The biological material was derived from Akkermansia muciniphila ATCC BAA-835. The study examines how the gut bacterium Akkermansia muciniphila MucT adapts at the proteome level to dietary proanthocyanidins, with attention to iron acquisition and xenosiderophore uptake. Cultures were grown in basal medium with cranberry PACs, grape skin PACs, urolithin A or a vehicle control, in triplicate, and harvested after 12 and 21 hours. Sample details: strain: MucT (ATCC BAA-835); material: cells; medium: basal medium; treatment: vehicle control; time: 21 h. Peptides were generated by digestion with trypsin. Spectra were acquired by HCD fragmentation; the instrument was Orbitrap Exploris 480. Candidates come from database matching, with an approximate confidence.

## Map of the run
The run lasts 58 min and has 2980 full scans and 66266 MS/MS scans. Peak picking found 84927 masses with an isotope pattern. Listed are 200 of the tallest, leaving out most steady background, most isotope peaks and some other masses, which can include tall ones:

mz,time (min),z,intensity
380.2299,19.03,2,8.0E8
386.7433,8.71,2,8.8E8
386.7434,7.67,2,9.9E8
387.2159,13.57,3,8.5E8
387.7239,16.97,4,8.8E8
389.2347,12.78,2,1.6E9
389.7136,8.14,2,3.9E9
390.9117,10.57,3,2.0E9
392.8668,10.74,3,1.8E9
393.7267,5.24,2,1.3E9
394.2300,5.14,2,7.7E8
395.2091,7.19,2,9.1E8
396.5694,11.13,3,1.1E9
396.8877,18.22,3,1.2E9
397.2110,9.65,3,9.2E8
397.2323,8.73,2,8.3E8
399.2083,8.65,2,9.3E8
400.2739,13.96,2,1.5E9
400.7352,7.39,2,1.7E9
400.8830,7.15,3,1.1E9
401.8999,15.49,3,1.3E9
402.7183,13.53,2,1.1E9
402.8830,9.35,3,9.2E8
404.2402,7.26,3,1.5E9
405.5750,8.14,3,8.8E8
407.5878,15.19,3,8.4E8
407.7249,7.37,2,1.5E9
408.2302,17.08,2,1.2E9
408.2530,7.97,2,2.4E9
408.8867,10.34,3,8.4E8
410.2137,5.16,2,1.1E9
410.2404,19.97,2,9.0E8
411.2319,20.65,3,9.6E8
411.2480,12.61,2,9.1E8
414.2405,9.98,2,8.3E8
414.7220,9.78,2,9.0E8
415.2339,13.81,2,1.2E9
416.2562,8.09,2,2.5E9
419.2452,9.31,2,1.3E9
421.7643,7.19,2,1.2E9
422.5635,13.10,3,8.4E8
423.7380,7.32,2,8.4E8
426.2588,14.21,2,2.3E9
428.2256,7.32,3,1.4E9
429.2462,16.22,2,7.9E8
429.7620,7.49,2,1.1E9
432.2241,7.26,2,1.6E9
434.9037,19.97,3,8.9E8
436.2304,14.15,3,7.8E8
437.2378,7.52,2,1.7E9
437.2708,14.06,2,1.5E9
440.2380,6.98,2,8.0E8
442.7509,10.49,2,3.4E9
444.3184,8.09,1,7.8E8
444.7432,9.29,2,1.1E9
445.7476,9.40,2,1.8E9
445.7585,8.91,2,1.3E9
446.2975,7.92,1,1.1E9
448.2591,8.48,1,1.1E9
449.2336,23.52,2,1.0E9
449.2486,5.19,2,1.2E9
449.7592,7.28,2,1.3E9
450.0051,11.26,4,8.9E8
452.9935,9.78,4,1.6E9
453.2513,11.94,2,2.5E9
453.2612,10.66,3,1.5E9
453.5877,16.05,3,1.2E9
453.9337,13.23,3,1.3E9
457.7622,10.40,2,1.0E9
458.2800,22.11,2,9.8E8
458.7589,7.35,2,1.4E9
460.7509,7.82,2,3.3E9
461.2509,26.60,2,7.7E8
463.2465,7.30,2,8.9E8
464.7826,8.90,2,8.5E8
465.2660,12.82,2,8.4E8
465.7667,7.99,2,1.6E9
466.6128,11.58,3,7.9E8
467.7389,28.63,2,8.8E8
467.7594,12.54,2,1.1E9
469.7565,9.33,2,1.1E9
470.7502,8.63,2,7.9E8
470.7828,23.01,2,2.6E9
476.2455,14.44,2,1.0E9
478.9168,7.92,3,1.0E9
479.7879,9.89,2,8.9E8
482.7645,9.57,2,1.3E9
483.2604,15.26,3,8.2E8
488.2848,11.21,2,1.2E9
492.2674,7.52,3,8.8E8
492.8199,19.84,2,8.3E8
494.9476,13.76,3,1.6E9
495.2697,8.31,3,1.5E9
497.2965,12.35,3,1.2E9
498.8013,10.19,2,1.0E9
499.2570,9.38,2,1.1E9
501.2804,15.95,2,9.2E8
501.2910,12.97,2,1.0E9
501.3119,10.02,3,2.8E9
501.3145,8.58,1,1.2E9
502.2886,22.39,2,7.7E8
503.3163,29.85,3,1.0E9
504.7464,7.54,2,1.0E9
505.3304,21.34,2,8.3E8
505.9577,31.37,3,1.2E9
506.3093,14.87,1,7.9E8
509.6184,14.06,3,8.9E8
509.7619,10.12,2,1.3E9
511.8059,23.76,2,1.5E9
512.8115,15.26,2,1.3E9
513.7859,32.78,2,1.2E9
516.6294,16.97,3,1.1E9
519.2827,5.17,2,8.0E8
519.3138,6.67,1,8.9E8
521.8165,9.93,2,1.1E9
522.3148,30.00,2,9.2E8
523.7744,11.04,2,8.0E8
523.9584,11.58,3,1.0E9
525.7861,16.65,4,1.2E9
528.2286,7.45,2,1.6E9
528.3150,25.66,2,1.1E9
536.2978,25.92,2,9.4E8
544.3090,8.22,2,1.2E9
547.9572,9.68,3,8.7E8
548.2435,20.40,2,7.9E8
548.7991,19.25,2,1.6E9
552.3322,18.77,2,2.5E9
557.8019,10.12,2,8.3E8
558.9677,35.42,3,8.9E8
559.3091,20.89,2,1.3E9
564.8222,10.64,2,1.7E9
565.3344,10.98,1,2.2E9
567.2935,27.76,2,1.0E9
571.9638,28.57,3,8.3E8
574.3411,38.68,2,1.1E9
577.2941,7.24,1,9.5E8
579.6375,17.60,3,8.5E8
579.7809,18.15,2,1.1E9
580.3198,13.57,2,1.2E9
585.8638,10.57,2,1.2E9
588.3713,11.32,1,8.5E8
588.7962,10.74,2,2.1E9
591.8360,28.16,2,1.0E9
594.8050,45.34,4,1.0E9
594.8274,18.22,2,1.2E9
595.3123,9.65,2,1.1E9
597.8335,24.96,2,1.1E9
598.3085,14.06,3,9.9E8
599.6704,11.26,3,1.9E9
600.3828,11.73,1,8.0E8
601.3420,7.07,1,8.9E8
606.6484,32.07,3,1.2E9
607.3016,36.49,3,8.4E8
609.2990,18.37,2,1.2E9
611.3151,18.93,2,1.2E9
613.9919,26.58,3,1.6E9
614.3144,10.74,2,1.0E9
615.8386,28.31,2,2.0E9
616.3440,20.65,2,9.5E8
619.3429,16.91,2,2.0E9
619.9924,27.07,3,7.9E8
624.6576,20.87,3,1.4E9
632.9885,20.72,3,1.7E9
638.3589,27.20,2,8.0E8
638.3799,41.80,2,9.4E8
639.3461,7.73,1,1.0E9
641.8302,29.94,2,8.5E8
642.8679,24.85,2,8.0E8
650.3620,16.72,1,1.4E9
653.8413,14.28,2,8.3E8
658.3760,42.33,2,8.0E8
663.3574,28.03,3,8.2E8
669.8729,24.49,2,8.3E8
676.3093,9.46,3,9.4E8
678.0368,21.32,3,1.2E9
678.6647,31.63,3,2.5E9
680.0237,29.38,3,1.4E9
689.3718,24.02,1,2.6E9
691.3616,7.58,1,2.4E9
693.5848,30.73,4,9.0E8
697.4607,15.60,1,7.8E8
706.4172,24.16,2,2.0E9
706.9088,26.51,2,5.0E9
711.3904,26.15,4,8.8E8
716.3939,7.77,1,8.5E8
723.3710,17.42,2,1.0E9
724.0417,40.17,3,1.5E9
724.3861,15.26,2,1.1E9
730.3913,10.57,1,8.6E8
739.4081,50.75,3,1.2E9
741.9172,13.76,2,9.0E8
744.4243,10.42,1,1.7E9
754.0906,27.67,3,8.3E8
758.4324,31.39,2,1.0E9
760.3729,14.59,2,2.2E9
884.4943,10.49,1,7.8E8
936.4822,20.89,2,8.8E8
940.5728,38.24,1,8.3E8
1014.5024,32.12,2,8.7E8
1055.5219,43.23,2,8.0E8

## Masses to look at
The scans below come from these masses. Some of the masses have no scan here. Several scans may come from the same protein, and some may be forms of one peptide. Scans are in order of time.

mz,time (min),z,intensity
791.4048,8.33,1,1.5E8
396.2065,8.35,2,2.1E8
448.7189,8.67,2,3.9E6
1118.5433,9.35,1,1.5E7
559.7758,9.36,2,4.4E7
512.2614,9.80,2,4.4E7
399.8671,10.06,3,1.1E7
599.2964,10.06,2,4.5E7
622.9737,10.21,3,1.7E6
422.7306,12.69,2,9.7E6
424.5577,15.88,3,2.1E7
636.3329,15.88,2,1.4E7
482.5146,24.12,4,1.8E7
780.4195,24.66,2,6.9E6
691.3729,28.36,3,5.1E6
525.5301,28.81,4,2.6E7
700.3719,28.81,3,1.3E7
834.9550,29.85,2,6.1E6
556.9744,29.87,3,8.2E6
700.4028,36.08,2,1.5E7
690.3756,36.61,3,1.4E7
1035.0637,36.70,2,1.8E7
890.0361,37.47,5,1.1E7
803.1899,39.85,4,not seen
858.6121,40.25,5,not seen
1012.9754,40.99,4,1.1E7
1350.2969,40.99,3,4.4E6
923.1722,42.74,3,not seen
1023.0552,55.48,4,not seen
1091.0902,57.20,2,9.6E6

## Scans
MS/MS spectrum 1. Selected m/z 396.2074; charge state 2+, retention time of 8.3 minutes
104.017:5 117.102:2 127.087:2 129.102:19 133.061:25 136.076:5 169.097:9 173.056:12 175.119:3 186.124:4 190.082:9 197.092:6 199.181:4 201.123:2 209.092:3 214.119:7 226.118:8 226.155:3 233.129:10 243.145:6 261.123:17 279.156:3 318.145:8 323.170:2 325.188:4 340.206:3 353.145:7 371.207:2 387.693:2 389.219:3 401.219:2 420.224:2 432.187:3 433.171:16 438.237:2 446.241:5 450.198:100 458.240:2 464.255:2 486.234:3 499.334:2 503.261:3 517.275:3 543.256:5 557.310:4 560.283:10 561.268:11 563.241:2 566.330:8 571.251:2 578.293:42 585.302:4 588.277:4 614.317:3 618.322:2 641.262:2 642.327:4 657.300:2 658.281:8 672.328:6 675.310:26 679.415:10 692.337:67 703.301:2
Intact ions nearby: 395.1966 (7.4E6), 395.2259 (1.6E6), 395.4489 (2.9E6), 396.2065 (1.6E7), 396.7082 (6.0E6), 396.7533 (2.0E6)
Assignments: y1 = 133.061; imm Y = 136.076; y2-17 = 173.056; a2 = 186.124; y2 = 190.082; b2-17 = 197.092; b2 = 214.119; int. KP = 226.155; int. PY-28 = 233.129; int. NK = 243.145; int. PY = 261.123; int. PYG = 318.145; b3-17 = 325.188; y3 = 353.145; parent-17(2+) = 387.693; int. KPY = 389.219; y4-18 = 432.187; y4-17 = 433.171; int. KPYG = 446.241; y4 = 450.198; int. NKPY = 503.261; y5-17 = 561.268; y5 = 578.293; b5-17 = 585.302; b6-17 = 642.327; y6-17 = 675.310; y6 = 692.337
Peptide candidates:
1. VNKPYGN - near certain, 99%
From: Argininosuccinate synthase (argG, B2UP27)

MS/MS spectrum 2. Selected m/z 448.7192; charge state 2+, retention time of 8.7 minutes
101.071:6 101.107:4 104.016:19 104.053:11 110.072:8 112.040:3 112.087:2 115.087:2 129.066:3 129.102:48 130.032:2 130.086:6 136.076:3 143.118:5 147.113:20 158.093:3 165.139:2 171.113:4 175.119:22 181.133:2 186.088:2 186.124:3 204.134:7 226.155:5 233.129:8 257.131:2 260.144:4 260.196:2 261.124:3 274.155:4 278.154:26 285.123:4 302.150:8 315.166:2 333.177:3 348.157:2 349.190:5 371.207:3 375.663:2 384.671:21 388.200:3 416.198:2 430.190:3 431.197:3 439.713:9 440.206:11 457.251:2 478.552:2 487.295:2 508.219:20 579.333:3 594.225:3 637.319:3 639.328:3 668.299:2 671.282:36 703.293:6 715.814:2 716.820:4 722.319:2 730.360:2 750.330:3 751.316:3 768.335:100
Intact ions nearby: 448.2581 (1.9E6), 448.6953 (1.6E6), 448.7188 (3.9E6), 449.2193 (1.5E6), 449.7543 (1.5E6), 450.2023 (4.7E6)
Assignments: a1 = 101.107; imm M = 104.053; imm R-17 = 112.087; imm Y = 136.076; y1-17 = 158.093; y1 = 175.119; b2 = 226.155; int. PY-28 = 233.129; int. PY = 261.124; int. PYS = 348.157; b3-18 = 371.207; y6-18(2+) = 375.663; y6(2+) = 384.671; parent-18(2+) = 439.713; parent-17(2+) = 440.206; y4 = 508.219; int. PYSMD = 594.225; y5 = 671.282; b6 = 722.319; y6-18 = 750.330; y6-17 = 751.316; y6 = 768.335
Peptide candidates:
1. KPYSMDR - near certain, 99%
From: Argininosuccinate synthase (argG, B2UP27)

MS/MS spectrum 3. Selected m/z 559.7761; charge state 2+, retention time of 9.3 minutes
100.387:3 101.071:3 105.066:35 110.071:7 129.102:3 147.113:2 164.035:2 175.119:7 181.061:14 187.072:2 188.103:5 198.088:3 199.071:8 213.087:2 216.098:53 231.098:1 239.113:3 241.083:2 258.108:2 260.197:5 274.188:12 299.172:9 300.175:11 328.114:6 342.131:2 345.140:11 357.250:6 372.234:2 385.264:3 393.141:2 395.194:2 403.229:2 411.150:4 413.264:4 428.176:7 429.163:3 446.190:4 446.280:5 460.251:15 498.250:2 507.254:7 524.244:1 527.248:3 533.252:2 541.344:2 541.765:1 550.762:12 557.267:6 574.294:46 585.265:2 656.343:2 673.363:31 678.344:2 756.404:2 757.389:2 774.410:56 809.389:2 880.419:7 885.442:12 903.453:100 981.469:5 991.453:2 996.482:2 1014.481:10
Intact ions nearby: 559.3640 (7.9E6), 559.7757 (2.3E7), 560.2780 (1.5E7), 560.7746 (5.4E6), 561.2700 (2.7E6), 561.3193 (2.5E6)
Assignments: imm Q = 101.071; y1 = 175.119; int. GE = 187.072; a2 = 188.103; b2-18 = 198.088; b2-17 = 199.071; int. ET-18 = 213.087; b2 = 216.098; int. ET = 231.098; int. QE = 258.108; y2 = 274.188; b3-17 = 328.114; b3 = 345.140; y3 = 403.229; b4-18 = 428.176; b4-17 = 429.163; b4 = 446.190; y4 = 460.251; y9-18(2+) = 507.254; b5-18 = 527.248; y5-17 = 557.267; y5 = 574.294; y6 = 673.363; y7-18 = 756.404; y7-17 = 757.389; y7 = 774.410; y8-18 = 885.442; y8 = 903.453; y9-17 = 1014.481
Peptide candidates:
1. SQETVNGEVR - near certain, 99%
From: Argininosuccinate synthase (argG, B2UP27)

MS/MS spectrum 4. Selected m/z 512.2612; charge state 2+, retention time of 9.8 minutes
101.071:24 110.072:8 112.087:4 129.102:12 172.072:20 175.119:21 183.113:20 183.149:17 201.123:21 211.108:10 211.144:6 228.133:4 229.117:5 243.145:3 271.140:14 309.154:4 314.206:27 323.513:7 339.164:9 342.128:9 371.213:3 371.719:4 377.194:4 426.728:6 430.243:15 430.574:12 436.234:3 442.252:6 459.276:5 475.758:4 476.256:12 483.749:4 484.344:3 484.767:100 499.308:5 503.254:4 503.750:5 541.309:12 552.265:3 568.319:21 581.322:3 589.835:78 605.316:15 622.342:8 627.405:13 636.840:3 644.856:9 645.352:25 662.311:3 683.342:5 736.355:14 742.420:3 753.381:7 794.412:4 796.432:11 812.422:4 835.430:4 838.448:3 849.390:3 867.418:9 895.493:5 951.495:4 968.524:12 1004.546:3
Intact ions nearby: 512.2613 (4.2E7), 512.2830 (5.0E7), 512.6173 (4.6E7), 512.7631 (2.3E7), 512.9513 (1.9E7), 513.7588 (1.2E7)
Assignments: imm R-17 = 112.087; b2 = 172.072; y1 = 175.119; a3 = 243.145; b3 = 271.140; y3-17 = 371.213; y6(2+) = 377.194; y7(2+) = 426.728; y4-17 = 442.252; y4 = 459.276; y8(2+) = 483.749; parent-18(2+) = 503.254; parent-17(2+) = 503.750; y5-17 = 605.316; y5 = 622.342; y6-17 = 736.355; y6 = 753.381; y7-17 = 835.430
Peptide candidates:
1. GNVMYAGRR - near certain, 99%
From: Argininosuccinate synthase (argG, B2UP27)
Likely also present: KVLDPAQPR, 2+, precursor 512.30. Ions: y5 = 568.319; y6 = 683.342; y7 = 796.432; y8 = 895.493

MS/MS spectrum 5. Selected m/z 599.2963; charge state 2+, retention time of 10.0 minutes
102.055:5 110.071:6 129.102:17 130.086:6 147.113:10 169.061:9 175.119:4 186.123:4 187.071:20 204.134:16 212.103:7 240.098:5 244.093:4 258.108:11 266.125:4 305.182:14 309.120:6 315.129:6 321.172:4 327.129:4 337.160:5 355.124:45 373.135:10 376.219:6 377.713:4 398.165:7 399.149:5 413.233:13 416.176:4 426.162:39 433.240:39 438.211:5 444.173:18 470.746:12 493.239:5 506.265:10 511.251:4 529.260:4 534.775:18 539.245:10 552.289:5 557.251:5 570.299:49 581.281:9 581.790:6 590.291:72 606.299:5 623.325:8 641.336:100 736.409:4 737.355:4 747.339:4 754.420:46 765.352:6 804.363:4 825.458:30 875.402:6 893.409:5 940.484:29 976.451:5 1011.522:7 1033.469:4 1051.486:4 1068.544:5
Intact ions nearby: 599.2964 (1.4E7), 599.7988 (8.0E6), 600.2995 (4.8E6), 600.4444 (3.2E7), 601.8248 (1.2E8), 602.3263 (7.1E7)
Assignments: a1 = 102.055; imm H = 110.071; y1-18 = 129.102; y1-17 = 130.086; y1 = 147.113; b2-18 = 169.061; y2-18 = 186.123; b2 = 187.071; y2 = 204.134; b3-18 = 240.098; int. GAD = 244.093; b3 = 258.108; int. AHG = 266.125; y3 = 305.182; int. GADA = 315.129; y7(2+) = 321.172; int. AHGA = 337.160; b4-18 = 355.124; b4 = 373.135; y4 = 376.219; y8(2+) = 377.713; y9(2+) = 413.233; a5 = 416.176; b5-18 = 426.162; y5 = 433.240; b5 = 444.173; y10(2+) = 470.746; y11(2+) = 506.265; a6 = 529.260; y12(2+) = 534.775; b6-18 = 539.245; y6-18 = 552.289; b6 = 557.251; y6 = 570.299; parent-18(2+) = 590.291; y7-18 = 623.325; y7 = 641.336; y8-18 = 736.409; a8 = 737.355; b8-18 = 747.339; y8 = 754.420; b8 = 765.352; b9-18 = 804.363; y9 = 825.458; b10-18 = 875.402; b10 = 893.409; y10 = 940.484; b11-18 = 976.451; y11 = 1011.522; b12-18 = 1033.469; b12 = 1051.486; y12 = 1068.544
Peptide candidates:
1. EGADAIAHGATGK - near certain, 99%
From: Argininosuccinate synthase (argG, B2UP27)

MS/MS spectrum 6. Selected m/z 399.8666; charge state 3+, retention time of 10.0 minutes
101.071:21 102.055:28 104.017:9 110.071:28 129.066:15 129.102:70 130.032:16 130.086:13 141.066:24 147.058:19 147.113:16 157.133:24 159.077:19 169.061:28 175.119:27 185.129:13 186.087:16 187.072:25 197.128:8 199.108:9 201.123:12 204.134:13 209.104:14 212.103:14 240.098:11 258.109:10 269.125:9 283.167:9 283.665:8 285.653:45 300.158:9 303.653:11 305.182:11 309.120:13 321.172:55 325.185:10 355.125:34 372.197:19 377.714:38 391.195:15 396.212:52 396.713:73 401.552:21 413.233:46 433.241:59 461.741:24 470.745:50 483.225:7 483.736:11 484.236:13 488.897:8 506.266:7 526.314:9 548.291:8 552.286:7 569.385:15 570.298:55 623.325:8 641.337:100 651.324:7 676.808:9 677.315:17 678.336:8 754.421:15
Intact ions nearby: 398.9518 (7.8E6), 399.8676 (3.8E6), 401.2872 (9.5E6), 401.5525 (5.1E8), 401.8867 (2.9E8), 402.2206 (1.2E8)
The same neutral mass as scan 5, in a different charge state and at about the same time. Shared peaks include that scan's y6, y7, y7(2+), y8, y8(2+), y9(2+), y10(2+) and y11(2+).
Assignments: int. GA-28 = 101.071; a1 = 102.055; imm H = 110.071; int. GA = 129.066; y1-18 = 129.102; y1-17 = 130.086; y1 = 147.113; int. AI-28 = 157.133; a2 = 159.077; b2-18 = 169.061; int. AI = 185.129; b2 = 187.072; y2 = 204.134; int. AH = 209.104; b3-18 = 240.098; b3 = 258.109; y6(2+) = 285.653; int. DAI = 300.158; y3 = 305.182; y7(2+) = 321.172; b4-18 = 355.125; y8(2+) = 377.714; y9(2+) = 413.233; y5 = 433.241; y10-18(2+) = 461.741; y10(2+) = 470.745; y11(2+) = 506.266; y6-18 = 552.286; y6 = 570.298; y7-18 = 623.325; y7 = 641.337; y8 = 754.421
Peptide candidates:
1. EGADAIAHGATGK - near certain, 99%
From: Argininosuccinate synthase (argG, B2UP27)

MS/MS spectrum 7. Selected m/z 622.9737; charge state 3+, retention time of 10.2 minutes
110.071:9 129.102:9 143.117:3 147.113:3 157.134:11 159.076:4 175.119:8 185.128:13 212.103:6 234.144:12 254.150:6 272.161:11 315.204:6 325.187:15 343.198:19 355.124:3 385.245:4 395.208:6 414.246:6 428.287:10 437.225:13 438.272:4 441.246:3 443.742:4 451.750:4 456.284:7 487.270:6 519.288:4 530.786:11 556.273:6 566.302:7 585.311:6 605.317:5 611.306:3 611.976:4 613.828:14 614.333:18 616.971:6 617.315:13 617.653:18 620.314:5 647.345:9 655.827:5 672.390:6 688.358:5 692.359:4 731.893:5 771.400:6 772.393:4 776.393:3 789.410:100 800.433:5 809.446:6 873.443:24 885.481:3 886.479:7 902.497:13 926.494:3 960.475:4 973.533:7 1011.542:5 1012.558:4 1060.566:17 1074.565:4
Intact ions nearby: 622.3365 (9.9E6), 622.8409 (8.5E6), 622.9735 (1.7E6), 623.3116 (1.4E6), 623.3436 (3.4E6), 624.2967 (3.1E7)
Relative to scan 6, the neutral mass is about 669.32 Da heavier. Moved by the same mass, divided by the ion's charge: that scan's y2 to 873.443 (y8 here), y6(2+) to 620.314 (y12(2+) here), y7(2+) to 655.827 (y13(2+) here).
Assignments: imm H = 110.071; a2 = 159.076; y1 = 175.119; b4-18 = 355.124; y8(2+) = 437.225; y12-18(2+) = 611.306; parent-18(3+) = 616.971; y12(2+) = 620.314; y13(2+) = 655.827; y8 = 873.443
Peptide candidates:
1. EGADAIAHGATGKGNDQVR - toss-up, 60%
2. something unlisted - toss-up, 40%
From: Argininosuccinate synthase (argG, B2UP27), if the peptide is right
Likely also present: LASALPSQKDSK, 2+, precursor 622.85. Ions: y1 = 147.113; b2 = 185.128; y2 = 234.144; b3 = 272.161; b4 = 343.198; y5 = 605.317; y7 = 789.410; b10 = 1011.542

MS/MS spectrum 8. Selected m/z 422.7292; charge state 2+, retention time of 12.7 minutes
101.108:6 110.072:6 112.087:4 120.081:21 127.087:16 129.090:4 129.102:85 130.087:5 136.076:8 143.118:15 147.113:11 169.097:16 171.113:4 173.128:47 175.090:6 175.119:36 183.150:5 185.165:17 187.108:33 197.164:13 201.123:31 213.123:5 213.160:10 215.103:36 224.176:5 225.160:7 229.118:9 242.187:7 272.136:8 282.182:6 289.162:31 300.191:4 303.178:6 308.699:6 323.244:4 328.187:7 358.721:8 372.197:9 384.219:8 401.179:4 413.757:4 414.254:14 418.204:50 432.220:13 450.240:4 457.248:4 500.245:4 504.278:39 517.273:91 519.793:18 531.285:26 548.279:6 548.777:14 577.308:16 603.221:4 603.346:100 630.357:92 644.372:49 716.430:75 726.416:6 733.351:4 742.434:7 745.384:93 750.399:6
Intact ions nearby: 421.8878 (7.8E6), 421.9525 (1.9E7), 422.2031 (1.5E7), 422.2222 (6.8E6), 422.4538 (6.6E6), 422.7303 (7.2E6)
Assignments: imm R-17 = 112.087; y1 = 175.119; a2 = 187.108; b2 = 215.103; y2-17 = 272.136; y2 = 289.162; a3 = 300.191; b3 = 328.187; y3-17 = 401.179; y3 = 418.204; y4-17 = 500.245; y4 = 517.273; y5 = 630.357; y6 = 745.384
Peptide candidates:
1. VDIVENR - near certain, 99%
From: Argininosuccinate synthase (argG, B2UP27)

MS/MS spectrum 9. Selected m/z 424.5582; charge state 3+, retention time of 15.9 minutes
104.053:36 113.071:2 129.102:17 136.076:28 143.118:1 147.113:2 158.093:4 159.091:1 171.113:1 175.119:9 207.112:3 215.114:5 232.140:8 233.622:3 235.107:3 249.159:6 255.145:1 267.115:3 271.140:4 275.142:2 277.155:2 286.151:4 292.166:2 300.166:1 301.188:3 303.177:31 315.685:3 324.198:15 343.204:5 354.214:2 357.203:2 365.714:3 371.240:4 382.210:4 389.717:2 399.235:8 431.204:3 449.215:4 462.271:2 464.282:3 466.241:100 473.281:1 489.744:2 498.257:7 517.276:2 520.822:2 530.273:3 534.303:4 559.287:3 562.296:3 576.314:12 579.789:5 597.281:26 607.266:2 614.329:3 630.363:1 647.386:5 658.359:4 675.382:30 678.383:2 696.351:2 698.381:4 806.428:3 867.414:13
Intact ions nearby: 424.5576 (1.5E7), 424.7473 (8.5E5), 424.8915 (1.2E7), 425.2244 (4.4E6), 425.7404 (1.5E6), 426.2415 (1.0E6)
Assignments: imm M = 104.053; imm Y = 136.076; y1-17 = 158.093; y1 = 175.119; int. YA-28 = 207.112; y2-17 = 215.114; y2 = 232.140; y4(2+) = 233.622; int. YA = 235.107; a2 = 249.159; int. GNV = 271.140; b2 = 277.155; y3-17 = 286.151; int. YK = 292.166; int. KGN = 300.166; y3 = 303.177; int. KGNV = 399.235; y4-17 = 449.215; b4 = 462.271; y4 = 466.241; y9-17(2+) = 489.744; y9(2+) = 498.257; b5-17 = 559.287; b5 = 576.314; y10(2+) = 579.789; y5 = 597.281; a6 = 647.386; b6-17 = 658.359; b6 = 675.382; y6 = 696.351; b7 = 806.428; y8 = 867.414
Peptide candidates:
1. LYKGNVMYAGR - near certain, 99%
From: Argininosuccinate synthase (argG, B2UP27)

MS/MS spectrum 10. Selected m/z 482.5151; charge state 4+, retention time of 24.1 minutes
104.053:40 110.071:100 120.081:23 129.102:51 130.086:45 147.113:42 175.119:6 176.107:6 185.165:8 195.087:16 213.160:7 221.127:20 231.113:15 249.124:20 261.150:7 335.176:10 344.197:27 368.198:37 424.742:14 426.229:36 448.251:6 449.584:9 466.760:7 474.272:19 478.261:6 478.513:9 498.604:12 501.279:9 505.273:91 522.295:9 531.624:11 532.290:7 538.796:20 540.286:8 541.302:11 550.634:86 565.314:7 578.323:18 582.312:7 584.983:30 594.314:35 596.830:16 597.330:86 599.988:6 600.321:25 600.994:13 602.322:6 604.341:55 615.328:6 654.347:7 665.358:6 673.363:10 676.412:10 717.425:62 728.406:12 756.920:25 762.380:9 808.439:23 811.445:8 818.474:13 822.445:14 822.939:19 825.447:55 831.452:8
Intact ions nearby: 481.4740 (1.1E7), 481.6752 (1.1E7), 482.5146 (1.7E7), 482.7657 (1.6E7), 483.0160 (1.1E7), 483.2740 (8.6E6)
Assignments: imm M = 104.053; imm H = 110.071; imm F = 120.081; y1-18 = 129.102; y1-17 = 130.086; y1 = 147.113; int. IV-28 = 185.165; b2 = 195.087; int. IV = 213.160; b5(2+) = 261.150; y3 = 335.176; b7(2+) = 368.198; b8(2+) = 424.742; y7(2+) = 426.229; y16(4+) = 448.251; b12(3+) = 449.584; b9(2+) = 474.272; parent-17(4+) = 478.261; parent-17(4+)+i = 478.513; b13(3+) = 498.604; b14(3+) = 531.624; b10(2+) = 538.796; y9(2+) = 540.286; b15(3+) = 550.634; y15(3+) = 578.323; b16(3+) = 594.314; y10(2+) = 596.830; y16(3+) = 597.330; y11(2+) = 654.347; b12-17(2+) = 665.358; b15(2+) = 825.447; b8-17 = 831.452
Peptide candidates:
1. HGIGRVDIVENRFVGMK - near certain, 99%
From: Argininosuccinate synthase (argG, B2UP27)

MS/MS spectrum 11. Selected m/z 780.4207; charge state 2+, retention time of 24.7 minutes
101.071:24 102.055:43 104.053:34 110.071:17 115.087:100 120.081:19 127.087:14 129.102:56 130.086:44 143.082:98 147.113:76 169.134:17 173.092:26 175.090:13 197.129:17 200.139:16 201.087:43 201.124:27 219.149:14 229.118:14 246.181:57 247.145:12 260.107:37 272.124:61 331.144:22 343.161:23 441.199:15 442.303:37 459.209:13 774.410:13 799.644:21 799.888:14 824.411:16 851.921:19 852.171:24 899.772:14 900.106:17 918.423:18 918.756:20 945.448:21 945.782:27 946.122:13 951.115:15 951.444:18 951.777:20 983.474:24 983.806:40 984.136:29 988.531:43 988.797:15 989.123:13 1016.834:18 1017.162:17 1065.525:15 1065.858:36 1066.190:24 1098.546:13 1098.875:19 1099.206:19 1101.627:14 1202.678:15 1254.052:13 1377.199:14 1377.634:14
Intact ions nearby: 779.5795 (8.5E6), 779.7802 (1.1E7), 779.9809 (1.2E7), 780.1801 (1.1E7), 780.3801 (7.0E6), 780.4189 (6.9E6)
Assignments: imm Q = 101.071; imm E = 102.055; y1-18 = 129.102; y1-17 = 130.086; y1 = 147.113; a2 = 201.124; b2 = 229.118; b4-18 = 441.199; b4 = 459.209; y6 = 774.410; y9 = 1101.627; y10 = 1202.678
Peptide candidates:
1. DIETITIDREVQK - very likely, 90%
2. DIETITIDREQVK - long shot, 5%
These differ by one swap of neighbours.
From: Argininosuccinate synthase (argG, B2UP27)

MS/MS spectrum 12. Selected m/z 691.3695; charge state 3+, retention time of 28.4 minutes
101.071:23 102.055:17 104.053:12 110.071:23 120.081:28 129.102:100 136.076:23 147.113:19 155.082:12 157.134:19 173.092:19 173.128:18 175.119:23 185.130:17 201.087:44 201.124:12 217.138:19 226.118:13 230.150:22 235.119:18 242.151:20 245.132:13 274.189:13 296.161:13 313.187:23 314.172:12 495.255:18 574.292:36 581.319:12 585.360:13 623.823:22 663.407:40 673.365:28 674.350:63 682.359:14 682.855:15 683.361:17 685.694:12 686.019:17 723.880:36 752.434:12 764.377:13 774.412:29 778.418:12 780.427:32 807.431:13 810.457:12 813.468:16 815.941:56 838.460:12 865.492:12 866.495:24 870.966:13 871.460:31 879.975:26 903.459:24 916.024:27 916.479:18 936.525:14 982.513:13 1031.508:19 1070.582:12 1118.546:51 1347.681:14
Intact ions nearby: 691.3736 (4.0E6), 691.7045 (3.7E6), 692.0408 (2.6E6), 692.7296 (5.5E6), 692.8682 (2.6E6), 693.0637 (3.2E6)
Relative to scan 3, this peptide measures about 953.55 Da heavier. Recurring here: scan 3's y1, y2, y5, y6, y7 and y8.
Assignments: imm Q = 101.071; a1 = 102.055; int. AI-28 = 157.134; a2 = 173.092; int. VT-28 = 173.128; y1 = 175.119; int. AI = 185.130; b2 = 201.087; int. VT = 201.124; int. TK = 230.150; int. IQ = 242.151; y2 = 274.189; b3-18 = 296.161; int. AIQ = 313.187; b3 = 314.172; b5-18 = 495.255; y5 = 574.292; y11(2+) = 623.823; y6 = 673.365; y12(2+) = 674.350; parent-17(3+) = 685.694; y13(2+) = 723.880; y7 = 774.412; y14(2+) = 780.427; y15-17(2+) = 807.431; y15(2+) = 815.941; y16-18(2+) = 870.966; y16-17(2+) = 871.460; y16(2+) = 879.975; y8 = 903.459; y17(2+) = 936.525; y9 = 1031.508; y10 = 1118.546; y12 = 1347.681
Peptide candidates:
1. EAIQALVTKSQETVNGEVR - near certain, 99%
From: Argininosuccinate synthase (argG, B2UP27)

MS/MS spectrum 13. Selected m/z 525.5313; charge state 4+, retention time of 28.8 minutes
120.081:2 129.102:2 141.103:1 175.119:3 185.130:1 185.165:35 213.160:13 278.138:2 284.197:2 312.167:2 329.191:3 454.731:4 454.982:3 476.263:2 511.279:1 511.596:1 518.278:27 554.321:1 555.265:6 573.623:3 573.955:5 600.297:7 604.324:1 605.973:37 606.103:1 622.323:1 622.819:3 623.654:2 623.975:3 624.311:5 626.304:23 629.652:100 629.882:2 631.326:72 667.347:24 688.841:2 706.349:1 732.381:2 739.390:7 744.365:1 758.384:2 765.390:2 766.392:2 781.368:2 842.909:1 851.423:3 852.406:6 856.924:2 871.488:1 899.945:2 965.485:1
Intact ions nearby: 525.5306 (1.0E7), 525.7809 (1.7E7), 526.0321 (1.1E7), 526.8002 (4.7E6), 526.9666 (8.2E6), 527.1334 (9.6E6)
Assignments: imm F = 120.081; y1 = 175.119; int. IA = 185.130; a2 = 185.165; b2 = 213.160; b3 = 284.197; y3-17 = 312.167; y3 = 329.191; y14(4+) = 454.731; y14(4+)+i = 454.982; y4 = 476.263; int. APWR = 511.279; y12(3+) = 511.596; y8(2+) = 518.278; int. PWRD = 555.265; y13(3+) = 573.623; y13(3+)+i = 573.955; y5 = 604.324; y14(3+) = 605.973; y10-18(2+) = 622.323; y10-17(2+) = 622.819; y15(3+) = 629.652; y10(2+) = 631.326; y16(3+) = 667.347; y11(2+) = 688.841; y6 = 732.381; b12-18(2+) = 739.390; y12-17(2+) = 758.384; int. PWRDPE = 781.368; y13-17(2+) = 851.423; y14-17(2+) = 899.945
Peptide candidates:
1. VIAPWRDPEFRQQFPGR - near certain, 99%
From: Argininosuccinate synthase (argG, B2UP27)

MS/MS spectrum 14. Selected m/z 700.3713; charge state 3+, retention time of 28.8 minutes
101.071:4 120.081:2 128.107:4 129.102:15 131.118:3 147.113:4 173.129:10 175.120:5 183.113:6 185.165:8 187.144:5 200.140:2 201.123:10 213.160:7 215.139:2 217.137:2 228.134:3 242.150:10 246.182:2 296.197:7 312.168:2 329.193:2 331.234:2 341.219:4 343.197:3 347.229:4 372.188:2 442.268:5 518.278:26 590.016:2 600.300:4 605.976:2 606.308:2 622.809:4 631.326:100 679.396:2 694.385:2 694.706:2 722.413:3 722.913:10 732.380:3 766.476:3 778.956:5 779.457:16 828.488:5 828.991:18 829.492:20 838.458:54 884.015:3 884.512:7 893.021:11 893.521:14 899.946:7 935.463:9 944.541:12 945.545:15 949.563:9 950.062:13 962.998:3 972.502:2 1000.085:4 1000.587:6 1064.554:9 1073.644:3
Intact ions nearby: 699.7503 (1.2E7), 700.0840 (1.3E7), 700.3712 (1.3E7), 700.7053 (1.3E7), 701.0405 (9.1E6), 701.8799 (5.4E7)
Same neutral mass as scan 13, at another charge and at about the same time. Recurring here: scan 13's b2, y1, y3, y6, y8(2+), y10(2+) and y14(3+).
Assignments: imm Q = 101.071; imm F = 120.081; y1 = 175.120; a2 = 185.165; b2 = 213.160; y3-17 = 312.168; y3 = 329.193; y8(2+) = 518.278; y14(3+) = 605.976; y14(3+)+i = 606.308; y10-17(2+) = 622.809; y10(2+) = 631.326; y6 = 732.380; b7 = 838.458; y14-17(2+) = 899.946; y15-17(2+) = 935.463; b16(2+) = 962.998; b9 = 1064.554
Peptide candidates:
1. VIAPWRDPEFRQQFPGR - very likely, 90%
From: Argininosuccinate synthase (argG, B2UP27)

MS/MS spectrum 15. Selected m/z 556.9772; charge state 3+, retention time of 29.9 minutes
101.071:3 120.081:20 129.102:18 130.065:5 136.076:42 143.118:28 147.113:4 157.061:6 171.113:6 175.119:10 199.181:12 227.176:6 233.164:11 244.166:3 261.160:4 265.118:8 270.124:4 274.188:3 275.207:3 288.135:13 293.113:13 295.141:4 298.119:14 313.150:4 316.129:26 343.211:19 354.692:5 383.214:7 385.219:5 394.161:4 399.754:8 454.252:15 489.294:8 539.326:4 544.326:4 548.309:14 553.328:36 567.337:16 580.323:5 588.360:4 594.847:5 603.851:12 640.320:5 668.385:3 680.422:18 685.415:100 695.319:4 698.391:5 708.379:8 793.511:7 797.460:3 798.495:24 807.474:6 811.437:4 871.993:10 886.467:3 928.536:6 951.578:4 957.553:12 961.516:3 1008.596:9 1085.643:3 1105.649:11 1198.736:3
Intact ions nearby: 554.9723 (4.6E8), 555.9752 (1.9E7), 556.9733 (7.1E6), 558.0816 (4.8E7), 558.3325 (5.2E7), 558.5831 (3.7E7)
Assignments: imm Y = 136.076; a2 = 143.118; b2 = 171.113; y1 = 175.119; int. TPGG = 313.150; y3 = 383.214; int. YET = 394.161; y4 = 454.252; y11-18(2+) = 544.326; y11(2+) = 553.328; y5 = 567.337; y12-18(2+) = 594.847; y12(2+) = 603.851; y6 = 680.422; y7 = 793.511; y9 = 951.578; y10 = 1008.596; y11 = 1105.649
Peptide candidates:
1. GIYETPGGTILLAAHR - near certain, 99%
From: Argininosuccinate synthase (argG, B2UP27)

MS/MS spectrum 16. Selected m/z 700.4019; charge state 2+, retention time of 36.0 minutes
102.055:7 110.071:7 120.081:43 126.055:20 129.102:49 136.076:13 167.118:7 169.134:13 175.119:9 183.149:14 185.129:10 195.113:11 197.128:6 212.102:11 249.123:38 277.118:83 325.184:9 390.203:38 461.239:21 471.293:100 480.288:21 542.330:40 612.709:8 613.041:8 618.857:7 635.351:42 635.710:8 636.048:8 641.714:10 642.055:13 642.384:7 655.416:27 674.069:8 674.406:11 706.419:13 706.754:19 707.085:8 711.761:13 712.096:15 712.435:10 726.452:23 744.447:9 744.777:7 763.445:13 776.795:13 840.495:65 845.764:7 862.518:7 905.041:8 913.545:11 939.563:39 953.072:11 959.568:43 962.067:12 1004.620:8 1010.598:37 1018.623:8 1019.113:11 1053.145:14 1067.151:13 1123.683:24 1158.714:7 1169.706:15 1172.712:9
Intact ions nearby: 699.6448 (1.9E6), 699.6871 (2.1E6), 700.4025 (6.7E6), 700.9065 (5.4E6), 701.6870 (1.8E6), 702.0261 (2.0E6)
Assignments: imm E = 102.055; imm F = 120.081; y1-18 = 129.102; int. LA = 185.129; int. PN = 212.102; a2 = 249.123; b2 = 277.118; b3 = 390.203; b4 = 461.239; y4 = 471.293; y5 = 542.330; y6 = 655.416; y7 = 726.452; y8 = 840.495; y9 = 939.563; y10 = 1010.598; y11 = 1123.683
Peptide candidates:
1. FELAVNALAPNIK - near certain, 99%
From: Argininosuccinate synthase (argG, B2UP27)

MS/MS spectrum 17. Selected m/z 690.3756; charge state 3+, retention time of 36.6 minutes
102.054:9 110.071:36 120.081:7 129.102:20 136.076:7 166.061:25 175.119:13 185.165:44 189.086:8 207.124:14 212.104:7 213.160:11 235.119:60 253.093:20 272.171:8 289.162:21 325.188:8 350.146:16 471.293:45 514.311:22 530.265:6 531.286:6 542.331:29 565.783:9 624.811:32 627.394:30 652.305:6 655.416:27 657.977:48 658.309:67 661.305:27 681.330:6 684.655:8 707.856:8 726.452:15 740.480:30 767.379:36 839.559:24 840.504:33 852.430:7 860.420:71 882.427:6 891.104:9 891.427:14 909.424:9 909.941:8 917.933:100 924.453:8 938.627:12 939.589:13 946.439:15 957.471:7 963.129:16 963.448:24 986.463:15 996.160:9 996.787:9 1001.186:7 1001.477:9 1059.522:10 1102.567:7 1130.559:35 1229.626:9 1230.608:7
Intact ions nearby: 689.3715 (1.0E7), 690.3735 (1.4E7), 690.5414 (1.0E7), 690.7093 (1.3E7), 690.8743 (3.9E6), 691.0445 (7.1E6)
Against scan 16, this peptide measures about 669.32 Da heavier. Recurring here: scan 16's y4, y5, y6 and y7. Shifted by that mass: scan 16's b2 to 946.439 (b8 here), b3 to 1059.522 (b9 here), b4 to 1130.559 (b10 here).
Assignments: imm E = 102.054; imm F = 120.081; y1-18 = 129.102; y4 = 471.293; b9(2+) = 530.265; y5 = 542.331; b10(2+) = 565.783; y6 = 655.416; b13(2+) = 707.856; y7 = 726.452; b8 = 946.439; b9 = 1059.522; a10 = 1102.567; b10 = 1130.559; b11 = 1229.626
Peptide candidates:
1. GNDQVRFELAVNALAPNIK - very likely, 90%
From: Argininosuccinate synthase (argG, B2UP27)

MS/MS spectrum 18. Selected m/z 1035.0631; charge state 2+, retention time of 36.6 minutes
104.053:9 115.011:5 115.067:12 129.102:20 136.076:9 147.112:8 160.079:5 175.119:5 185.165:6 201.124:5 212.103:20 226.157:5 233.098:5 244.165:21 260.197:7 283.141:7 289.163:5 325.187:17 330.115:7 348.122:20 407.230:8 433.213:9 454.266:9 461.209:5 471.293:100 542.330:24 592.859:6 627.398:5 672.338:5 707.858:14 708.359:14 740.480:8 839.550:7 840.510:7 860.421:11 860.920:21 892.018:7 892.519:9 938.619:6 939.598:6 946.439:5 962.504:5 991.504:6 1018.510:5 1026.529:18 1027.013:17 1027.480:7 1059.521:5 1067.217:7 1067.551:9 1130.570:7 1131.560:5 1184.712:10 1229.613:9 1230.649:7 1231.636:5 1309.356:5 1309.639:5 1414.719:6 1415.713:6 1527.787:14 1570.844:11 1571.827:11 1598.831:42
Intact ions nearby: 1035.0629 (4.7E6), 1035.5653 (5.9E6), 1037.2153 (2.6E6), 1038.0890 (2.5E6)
Same neutral mass as scan 17, in a different charge state and at about the same time. The peaks in common include that scan's b8, b9, b10, b13(2+), y4 and y5.
Assignments: y1-18 = 129.102; y1 = 147.112; int. PN = 212.103; y2 = 260.197; int. APN = 283.141; int. PNI = 325.187; y4-17 = 454.266; y4 = 471.293; y5 = 542.330; b12(2+) = 672.338; b13(2+) = 707.858; b13(2+)+i = 708.359; y16(2+) = 892.018; y16(2+)+i = 892.519; b8 = 946.439; b9 = 1059.521; b10 = 1130.570; b13 = 1414.719; b13+i = 1415.713; b14 = 1527.787; a15 = 1570.844; b15 = 1598.831
Peptide candidates:
1. GNDQVRFELAVNALAPNIK - near certain, 99%
From: Argininosuccinate synthase (argG, B2UP27)

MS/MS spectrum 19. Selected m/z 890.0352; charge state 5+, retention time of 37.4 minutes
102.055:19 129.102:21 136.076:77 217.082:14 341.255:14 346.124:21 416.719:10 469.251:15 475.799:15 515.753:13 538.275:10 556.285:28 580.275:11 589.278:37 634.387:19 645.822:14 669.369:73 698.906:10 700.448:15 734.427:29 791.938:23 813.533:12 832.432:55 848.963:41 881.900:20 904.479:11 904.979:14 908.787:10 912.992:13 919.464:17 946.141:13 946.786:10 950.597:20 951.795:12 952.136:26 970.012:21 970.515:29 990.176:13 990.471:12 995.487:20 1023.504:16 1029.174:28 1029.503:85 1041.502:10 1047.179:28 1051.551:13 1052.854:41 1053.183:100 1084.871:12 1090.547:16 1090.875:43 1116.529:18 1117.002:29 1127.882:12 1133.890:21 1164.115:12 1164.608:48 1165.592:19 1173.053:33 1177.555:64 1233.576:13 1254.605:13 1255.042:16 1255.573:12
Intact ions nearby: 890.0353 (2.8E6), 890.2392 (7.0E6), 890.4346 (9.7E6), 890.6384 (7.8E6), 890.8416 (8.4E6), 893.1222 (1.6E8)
Assignments: imm E = 102.055; y1-18 = 129.102; imm Y = 136.076; int. SE = 217.082; int. SEE = 346.124; b7(2+) = 416.719; b4 = 469.251; y8(2+) = 475.799; b9-18(2+) = 515.753; b5-18 = 538.275; b5 = 556.285; b10-18(2+) = 580.275; b10(2+) = 589.278; y11(2+) = 634.387; b11(2+) = 645.822; b6 = 669.369; y12(2+) = 698.906; y6 = 700.448; y13(2+) = 734.427; y14(2+) = 791.938; y7 = 813.533; b7 = 832.432; y15(2+) = 848.963; b16-17(2+) = 881.900; y16-17(2+) = 904.479; y16-17(2+)+i = 904.979; y24(3+) = 908.787; y16(2+) = 912.992; b8 = 919.464; y8 = 950.597; y25(3+) = 951.795; y25(3+)+i = 952.136; y17(2+) = 970.012; y17(2+)+i = 970.515; y26(3+) = 995.487; y27(3+) = 1029.174; y27(3+)+i = 1029.503; y18(2+) = 1051.551; y28(3+) = 1052.854; y28(3+)+i = 1053.183; y29(3+) = 1090.547; y29(3+)+i = 1090.875; b21(2+) = 1173.053; b10 = 1177.555
Peptide candidates:
1. RSPQSLYSEEIATMEGGHEELYNQNDAEGFIHLNGLRLK - near certain, 99%
From: Argininosuccinate synthase (argG, B2UP27)

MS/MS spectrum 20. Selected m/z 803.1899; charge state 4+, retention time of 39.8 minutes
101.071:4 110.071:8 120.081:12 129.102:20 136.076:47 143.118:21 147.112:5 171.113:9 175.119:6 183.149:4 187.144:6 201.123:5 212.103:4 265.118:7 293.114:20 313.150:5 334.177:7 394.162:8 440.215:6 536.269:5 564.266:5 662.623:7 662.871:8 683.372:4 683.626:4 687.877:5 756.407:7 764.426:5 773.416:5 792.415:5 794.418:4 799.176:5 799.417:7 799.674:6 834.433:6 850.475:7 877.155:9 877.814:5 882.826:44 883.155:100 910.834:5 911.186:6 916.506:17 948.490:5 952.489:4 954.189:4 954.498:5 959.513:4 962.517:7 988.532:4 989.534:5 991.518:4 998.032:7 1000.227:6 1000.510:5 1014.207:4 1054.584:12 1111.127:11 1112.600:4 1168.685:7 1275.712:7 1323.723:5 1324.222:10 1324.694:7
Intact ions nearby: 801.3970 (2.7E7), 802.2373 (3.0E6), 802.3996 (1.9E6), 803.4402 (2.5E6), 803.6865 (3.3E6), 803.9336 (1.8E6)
Assignments: imm Q = 101.071; imm H = 110.071; y1-18 = 129.102; imm Y = 136.076; a2 = 143.118; y1 = 147.112; b2 = 171.113; int. PGG = 212.103; int. TPGG = 313.150; b3 = 334.177; int. YET = 394.162; a5 = 536.269; b5 = 564.266; y6-18 = 756.407; y23(3+) = 850.475; y24(3+) = 882.826; y24(3+)+i = 883.155; y25(3+) = 916.506; y26(3+) = 959.513; y16(2+) = 962.517; y8 = 988.532; y17-17(2+) = 989.534; y17(2+) = 998.032; y18(2+) = 1054.584; y19(2+) = 1111.127; y24(2+) = 1323.723; y24(2+)+i = 1324.222
Peptide candidates:
1. GIYETPGGTILLAAHRDIETITIDREVQK - very likely, 90%
From: Argininosuccinate synthase (argG, B2UP27)

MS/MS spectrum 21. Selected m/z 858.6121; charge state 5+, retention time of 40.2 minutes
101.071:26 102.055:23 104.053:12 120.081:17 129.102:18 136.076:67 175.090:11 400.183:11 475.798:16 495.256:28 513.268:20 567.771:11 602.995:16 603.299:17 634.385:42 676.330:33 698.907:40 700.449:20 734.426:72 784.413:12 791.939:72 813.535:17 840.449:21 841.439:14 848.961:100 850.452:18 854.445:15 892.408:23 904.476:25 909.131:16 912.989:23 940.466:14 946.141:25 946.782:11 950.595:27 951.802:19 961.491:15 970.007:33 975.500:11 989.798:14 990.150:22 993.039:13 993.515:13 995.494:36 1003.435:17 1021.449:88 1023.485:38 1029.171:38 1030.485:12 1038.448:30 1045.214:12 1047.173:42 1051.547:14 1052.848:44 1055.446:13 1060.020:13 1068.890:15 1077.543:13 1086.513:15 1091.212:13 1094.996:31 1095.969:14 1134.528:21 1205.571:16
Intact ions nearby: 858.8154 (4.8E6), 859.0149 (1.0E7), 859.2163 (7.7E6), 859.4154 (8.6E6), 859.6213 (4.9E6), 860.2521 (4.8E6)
Assignments: -
Peptide candidates: not identified

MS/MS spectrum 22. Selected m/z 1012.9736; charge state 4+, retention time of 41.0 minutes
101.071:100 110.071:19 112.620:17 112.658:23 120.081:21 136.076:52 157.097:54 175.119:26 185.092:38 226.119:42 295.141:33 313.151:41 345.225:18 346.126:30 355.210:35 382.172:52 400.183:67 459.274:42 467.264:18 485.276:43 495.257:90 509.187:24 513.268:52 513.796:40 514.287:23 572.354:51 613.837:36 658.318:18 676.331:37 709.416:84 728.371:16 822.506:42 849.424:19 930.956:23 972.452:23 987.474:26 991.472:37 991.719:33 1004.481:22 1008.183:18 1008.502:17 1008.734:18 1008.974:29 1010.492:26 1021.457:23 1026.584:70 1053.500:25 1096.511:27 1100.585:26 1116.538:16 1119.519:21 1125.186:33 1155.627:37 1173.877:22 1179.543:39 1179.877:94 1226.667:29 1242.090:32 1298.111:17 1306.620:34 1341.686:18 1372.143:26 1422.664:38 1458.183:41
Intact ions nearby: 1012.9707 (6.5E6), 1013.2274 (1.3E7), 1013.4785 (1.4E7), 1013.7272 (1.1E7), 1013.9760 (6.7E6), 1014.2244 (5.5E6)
Assignments: imm Q = 101.071; imm H = 110.071; imm F = 120.081; imm Y = 136.076; a2 = 157.097; y1 = 175.119; b2 = 185.092; int. PQ = 226.119; b3-18 = 295.141; b3 = 313.151; y3 = 345.225; int. SEE = 346.126; y6(2+) = 355.210; b4-18 = 382.172; b4 = 400.183; a5 = 485.276; b5-18 = 495.257; int. YSEE = 509.187; b5 = 513.268; y9(2+) = 513.796; y5 = 572.354; y11(2+) = 613.837; b6-18 = 658.318; b6 = 676.331; y6 = 709.416; y13(2+) = 728.371; y15(2+) = 849.424; y16(2+) = 930.956; y26(3+) = 972.452; b9 = 1021.457; y9 = 1026.584; y19(2+) = 1116.538; y30(3+) = 1125.186; y10 = 1155.627; y31(3+) = 1179.543; y31(3+)+i = 1179.877; y11 = 1226.667; y22(2+) = 1242.090; y23-17(2+) = 1298.111; b12 = 1306.620; y12 = 1341.686; y24(2+) = 1372.143; y25(2+) = 1422.664; y26(2+) = 1458.183
Peptide candidates:
1. SPQSLYSEEIATMEGGHEELYNQNDAEGFIHLNGLR - near certain, 99%
From: Argininosuccinate synthase (argG, B2UP27)

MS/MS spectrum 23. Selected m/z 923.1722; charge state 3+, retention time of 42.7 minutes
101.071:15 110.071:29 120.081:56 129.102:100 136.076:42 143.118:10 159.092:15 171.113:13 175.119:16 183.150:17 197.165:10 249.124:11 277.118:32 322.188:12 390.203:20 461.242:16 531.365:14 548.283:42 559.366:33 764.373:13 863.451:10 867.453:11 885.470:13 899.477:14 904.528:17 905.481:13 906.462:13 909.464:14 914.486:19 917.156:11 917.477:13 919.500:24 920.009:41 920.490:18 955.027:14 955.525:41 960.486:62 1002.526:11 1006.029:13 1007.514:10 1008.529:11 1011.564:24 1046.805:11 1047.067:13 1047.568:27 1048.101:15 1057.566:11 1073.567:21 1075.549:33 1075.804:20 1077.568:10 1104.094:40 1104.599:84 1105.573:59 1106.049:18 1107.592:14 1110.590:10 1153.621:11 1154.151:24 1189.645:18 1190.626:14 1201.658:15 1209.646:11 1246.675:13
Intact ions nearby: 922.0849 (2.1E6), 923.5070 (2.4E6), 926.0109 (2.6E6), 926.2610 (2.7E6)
Assignments: imm F = 120.081; imm W = 159.092; y1 = 175.119; a2 = 249.124; b2 = 277.118; y2 = 322.188; b3 = 390.203; b4 = 461.242; y4 = 548.283; parent-18(3+) = 917.156; parent-17(3+) = 917.477; y15(2+) = 920.009; y16(2+) = 955.525; y18(2+) = 1047.568; y19(2+) = 1104.599; y20(2+) = 1154.151; y21(2+) = 1189.645
Peptide candidates:
1. FELAVNALAPN[Deamidated]IKVIAPWRDPEFR - toss-up, 45%
2. FELAVN[Deamidated]ALAPNIKVIAPWRDPEFR - long shot, 30%
3. something unlisted - long shot, 25%
The fragments leave the site open.
From: Argininosuccinate synthase (argG, B2UP27), if the peptide is right

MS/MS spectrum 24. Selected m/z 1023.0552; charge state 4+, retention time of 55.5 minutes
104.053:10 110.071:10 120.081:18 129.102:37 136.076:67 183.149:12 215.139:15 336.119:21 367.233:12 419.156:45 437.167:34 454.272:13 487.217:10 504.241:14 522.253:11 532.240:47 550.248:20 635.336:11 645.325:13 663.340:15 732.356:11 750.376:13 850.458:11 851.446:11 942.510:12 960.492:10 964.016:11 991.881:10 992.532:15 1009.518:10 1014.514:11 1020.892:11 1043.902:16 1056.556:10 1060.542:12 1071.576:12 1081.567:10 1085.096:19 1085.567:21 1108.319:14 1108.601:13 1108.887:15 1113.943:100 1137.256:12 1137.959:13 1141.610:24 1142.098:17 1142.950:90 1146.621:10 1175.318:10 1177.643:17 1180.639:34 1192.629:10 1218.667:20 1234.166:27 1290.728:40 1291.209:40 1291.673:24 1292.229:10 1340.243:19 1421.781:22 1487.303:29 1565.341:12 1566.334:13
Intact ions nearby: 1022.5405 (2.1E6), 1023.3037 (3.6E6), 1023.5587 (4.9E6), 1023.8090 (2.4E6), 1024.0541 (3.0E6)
Assignments: imm M = 104.053; imm H = 110.071; imm F = 120.081; y1-18 = 129.102; imm Y = 136.076; int. TL = 215.139; b3 = 336.119; int. PLGV = 367.233; b4-18 = 419.156; b4 = 437.167; a5 = 522.253; b5-18 = 532.240; b5 = 550.248; a6 = 635.336; b6-18 = 645.325; b6 = 663.340; b7-18 = 732.356; b7 = 750.376; y7 = 851.446; b9-18 = 942.510; b9 = 960.492; y17(2+) = 964.016; y27(3+) = 991.881; y29(3+) = 1043.902; y20(2+) = 1085.096; y31(3+) = 1113.943; y21(2+) = 1141.610; b22-17(2+) = 1142.098; y32(3+) = 1142.950; y33(3+) = 1180.639; y10 = 1192.629; y23(2+) = 1234.166; y24(2+) = 1290.728; y25(2+) = 1340.243; y26(2+) = 1421.781; y27(2+) = 1487.303; y29(2+) = 1565.341
Peptide candidates:
1. DGYTLLSPLGVMYVLNALGGKHGIGRVDIVENRFVGMK - very likely, 90%
From: Argininosuccinate synthase (argG, B2UP27)

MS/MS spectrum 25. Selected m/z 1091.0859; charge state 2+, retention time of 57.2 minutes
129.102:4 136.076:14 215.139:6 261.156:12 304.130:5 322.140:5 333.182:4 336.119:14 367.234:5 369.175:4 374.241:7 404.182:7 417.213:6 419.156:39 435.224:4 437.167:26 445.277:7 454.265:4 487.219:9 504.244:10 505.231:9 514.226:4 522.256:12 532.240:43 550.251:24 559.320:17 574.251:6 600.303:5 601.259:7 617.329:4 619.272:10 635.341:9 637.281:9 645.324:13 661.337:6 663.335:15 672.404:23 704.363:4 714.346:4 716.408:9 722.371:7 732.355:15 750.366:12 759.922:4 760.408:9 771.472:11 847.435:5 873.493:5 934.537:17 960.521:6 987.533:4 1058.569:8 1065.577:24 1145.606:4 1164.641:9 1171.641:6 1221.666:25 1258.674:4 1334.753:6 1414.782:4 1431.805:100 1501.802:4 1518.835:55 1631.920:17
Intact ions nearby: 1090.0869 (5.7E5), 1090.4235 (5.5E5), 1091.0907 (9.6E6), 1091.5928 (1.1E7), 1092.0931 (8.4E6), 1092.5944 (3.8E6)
Relative to scan 24, the neutral mass is about 1908.03 Da lighter. The peaks in common include scan 24's b3, b4, b5, b6 and b7.
Assignments: y1-18 = 129.102; imm Y = 136.076; int. TL = 215.139; y3 = 261.156; int. GYT-18 = 304.130; int. GYT = 322.140; b3 = 336.119; int. PLGV = 367.234; y4 = 374.241; b4-18 = 419.156; int. GYTL = 435.224; b4 = 437.167; y5 = 445.277; a5 = 522.256; b5-18 = 532.240; b5 = 550.251; y6 = 559.320; a6 = 635.341; b6-18 = 645.324; int. PLGVMY = 661.337; b6 = 663.335; y7 = 672.404; y14(2+) = 716.408; a7 = 722.371; b7-18 = 732.355; b7 = 750.366; y15(2+) = 759.922; y8 = 771.472; y9 = 934.537; y10 = 1065.577; y11 = 1164.641; y12 = 1221.666; y13 = 1334.753; y14-17 = 1414.782; y14 = 1431.805; y15-17 = 1501.802; y15 = 1518.835; y16 = 1631.920
Peptide candidates:
1. DGYTLLSPLGVMYVLNALGGK - near certain, 99%
From: Argininosuccinate synthase (argG, B2UP27)

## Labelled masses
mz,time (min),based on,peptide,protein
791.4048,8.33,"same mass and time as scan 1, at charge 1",VNKPYGN,argG
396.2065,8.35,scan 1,VNKPYGN,argG
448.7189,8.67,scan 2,KPYSMDR,argG
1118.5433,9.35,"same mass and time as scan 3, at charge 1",SQETVNGEVR,argG
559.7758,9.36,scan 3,SQETVNGEVR,argG
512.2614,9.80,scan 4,GNVMYAGRR,argG
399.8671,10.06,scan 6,EGADAIAHGATGK,argG
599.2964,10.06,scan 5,EGADAIAHGATGK,argG
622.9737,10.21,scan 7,EGADAIAHGATGKGNDQVR (uncertain),"argG, if the peptide is right"
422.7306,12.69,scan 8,VDIVENR,argG
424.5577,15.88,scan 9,LYKGNVMYAGR,argG
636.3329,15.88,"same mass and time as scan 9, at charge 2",LYKGNVMYAGR,argG
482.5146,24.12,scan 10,HGIGRVDIVENRFVGMK,argG
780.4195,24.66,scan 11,DIETITIDREVQK,argG
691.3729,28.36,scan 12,EAIQALVTKSQETVNGEVR,argG
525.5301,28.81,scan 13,VIAPWRDPEFRQQFPGR,argG
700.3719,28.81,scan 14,VIAPWRDPEFRQQFPGR,argG
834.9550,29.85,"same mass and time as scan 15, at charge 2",GIYETPGGTILLAAHR,argG
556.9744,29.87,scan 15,GIYETPGGTILLAAHR,argG
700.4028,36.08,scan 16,FELAVNALAPNIK,argG
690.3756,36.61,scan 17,GNDQVRFELAVNALAPNIK,argG
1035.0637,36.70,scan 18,GNDQVRFELAVNALAPNIK,argG
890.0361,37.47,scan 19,RSPQSLYSEEIATMEGGHEELYNQNDAEGFIHLNGLRLK,argG
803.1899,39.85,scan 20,GIYETPGGTILLAAHRDIETITIDREVQK,argG
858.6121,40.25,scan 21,unlabelled,-
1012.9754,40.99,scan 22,SPQSLYSEEIATMEGGHEELYNQNDAEGFIHLNGLR,argG
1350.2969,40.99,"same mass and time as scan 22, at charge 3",SPQSLYSEEIATMEGGHEELYNQNDAEGFIHLNGLR,argG
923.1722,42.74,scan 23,FELAVNALAPN[Deamidated]IKVIAPWRDPEFR (only a guess),"argG, if the peptide is right"
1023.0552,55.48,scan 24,DGYTLLSPLGVMYVLNALGGKHGIGRVDIVENRFVGMK,argG
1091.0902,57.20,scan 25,DGYTLLSPLGVMYVLNALGGK,argG

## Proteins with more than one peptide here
- Scans 1, 2, 3, 4, 5, 6, 8, 9, 10, 11, 12, 13, 14, 15, 16, 17, 18, 19, 20, 22, 24 and 25: 19 peptides of Argininosuccinate synthase (argG, B2UP27). These scans cover residues 106-154, 174-180, 257-294, 297-325, 349-367, 370-419 and 424-430 of its 430 residues. Scans 7 and 23 may belong here too.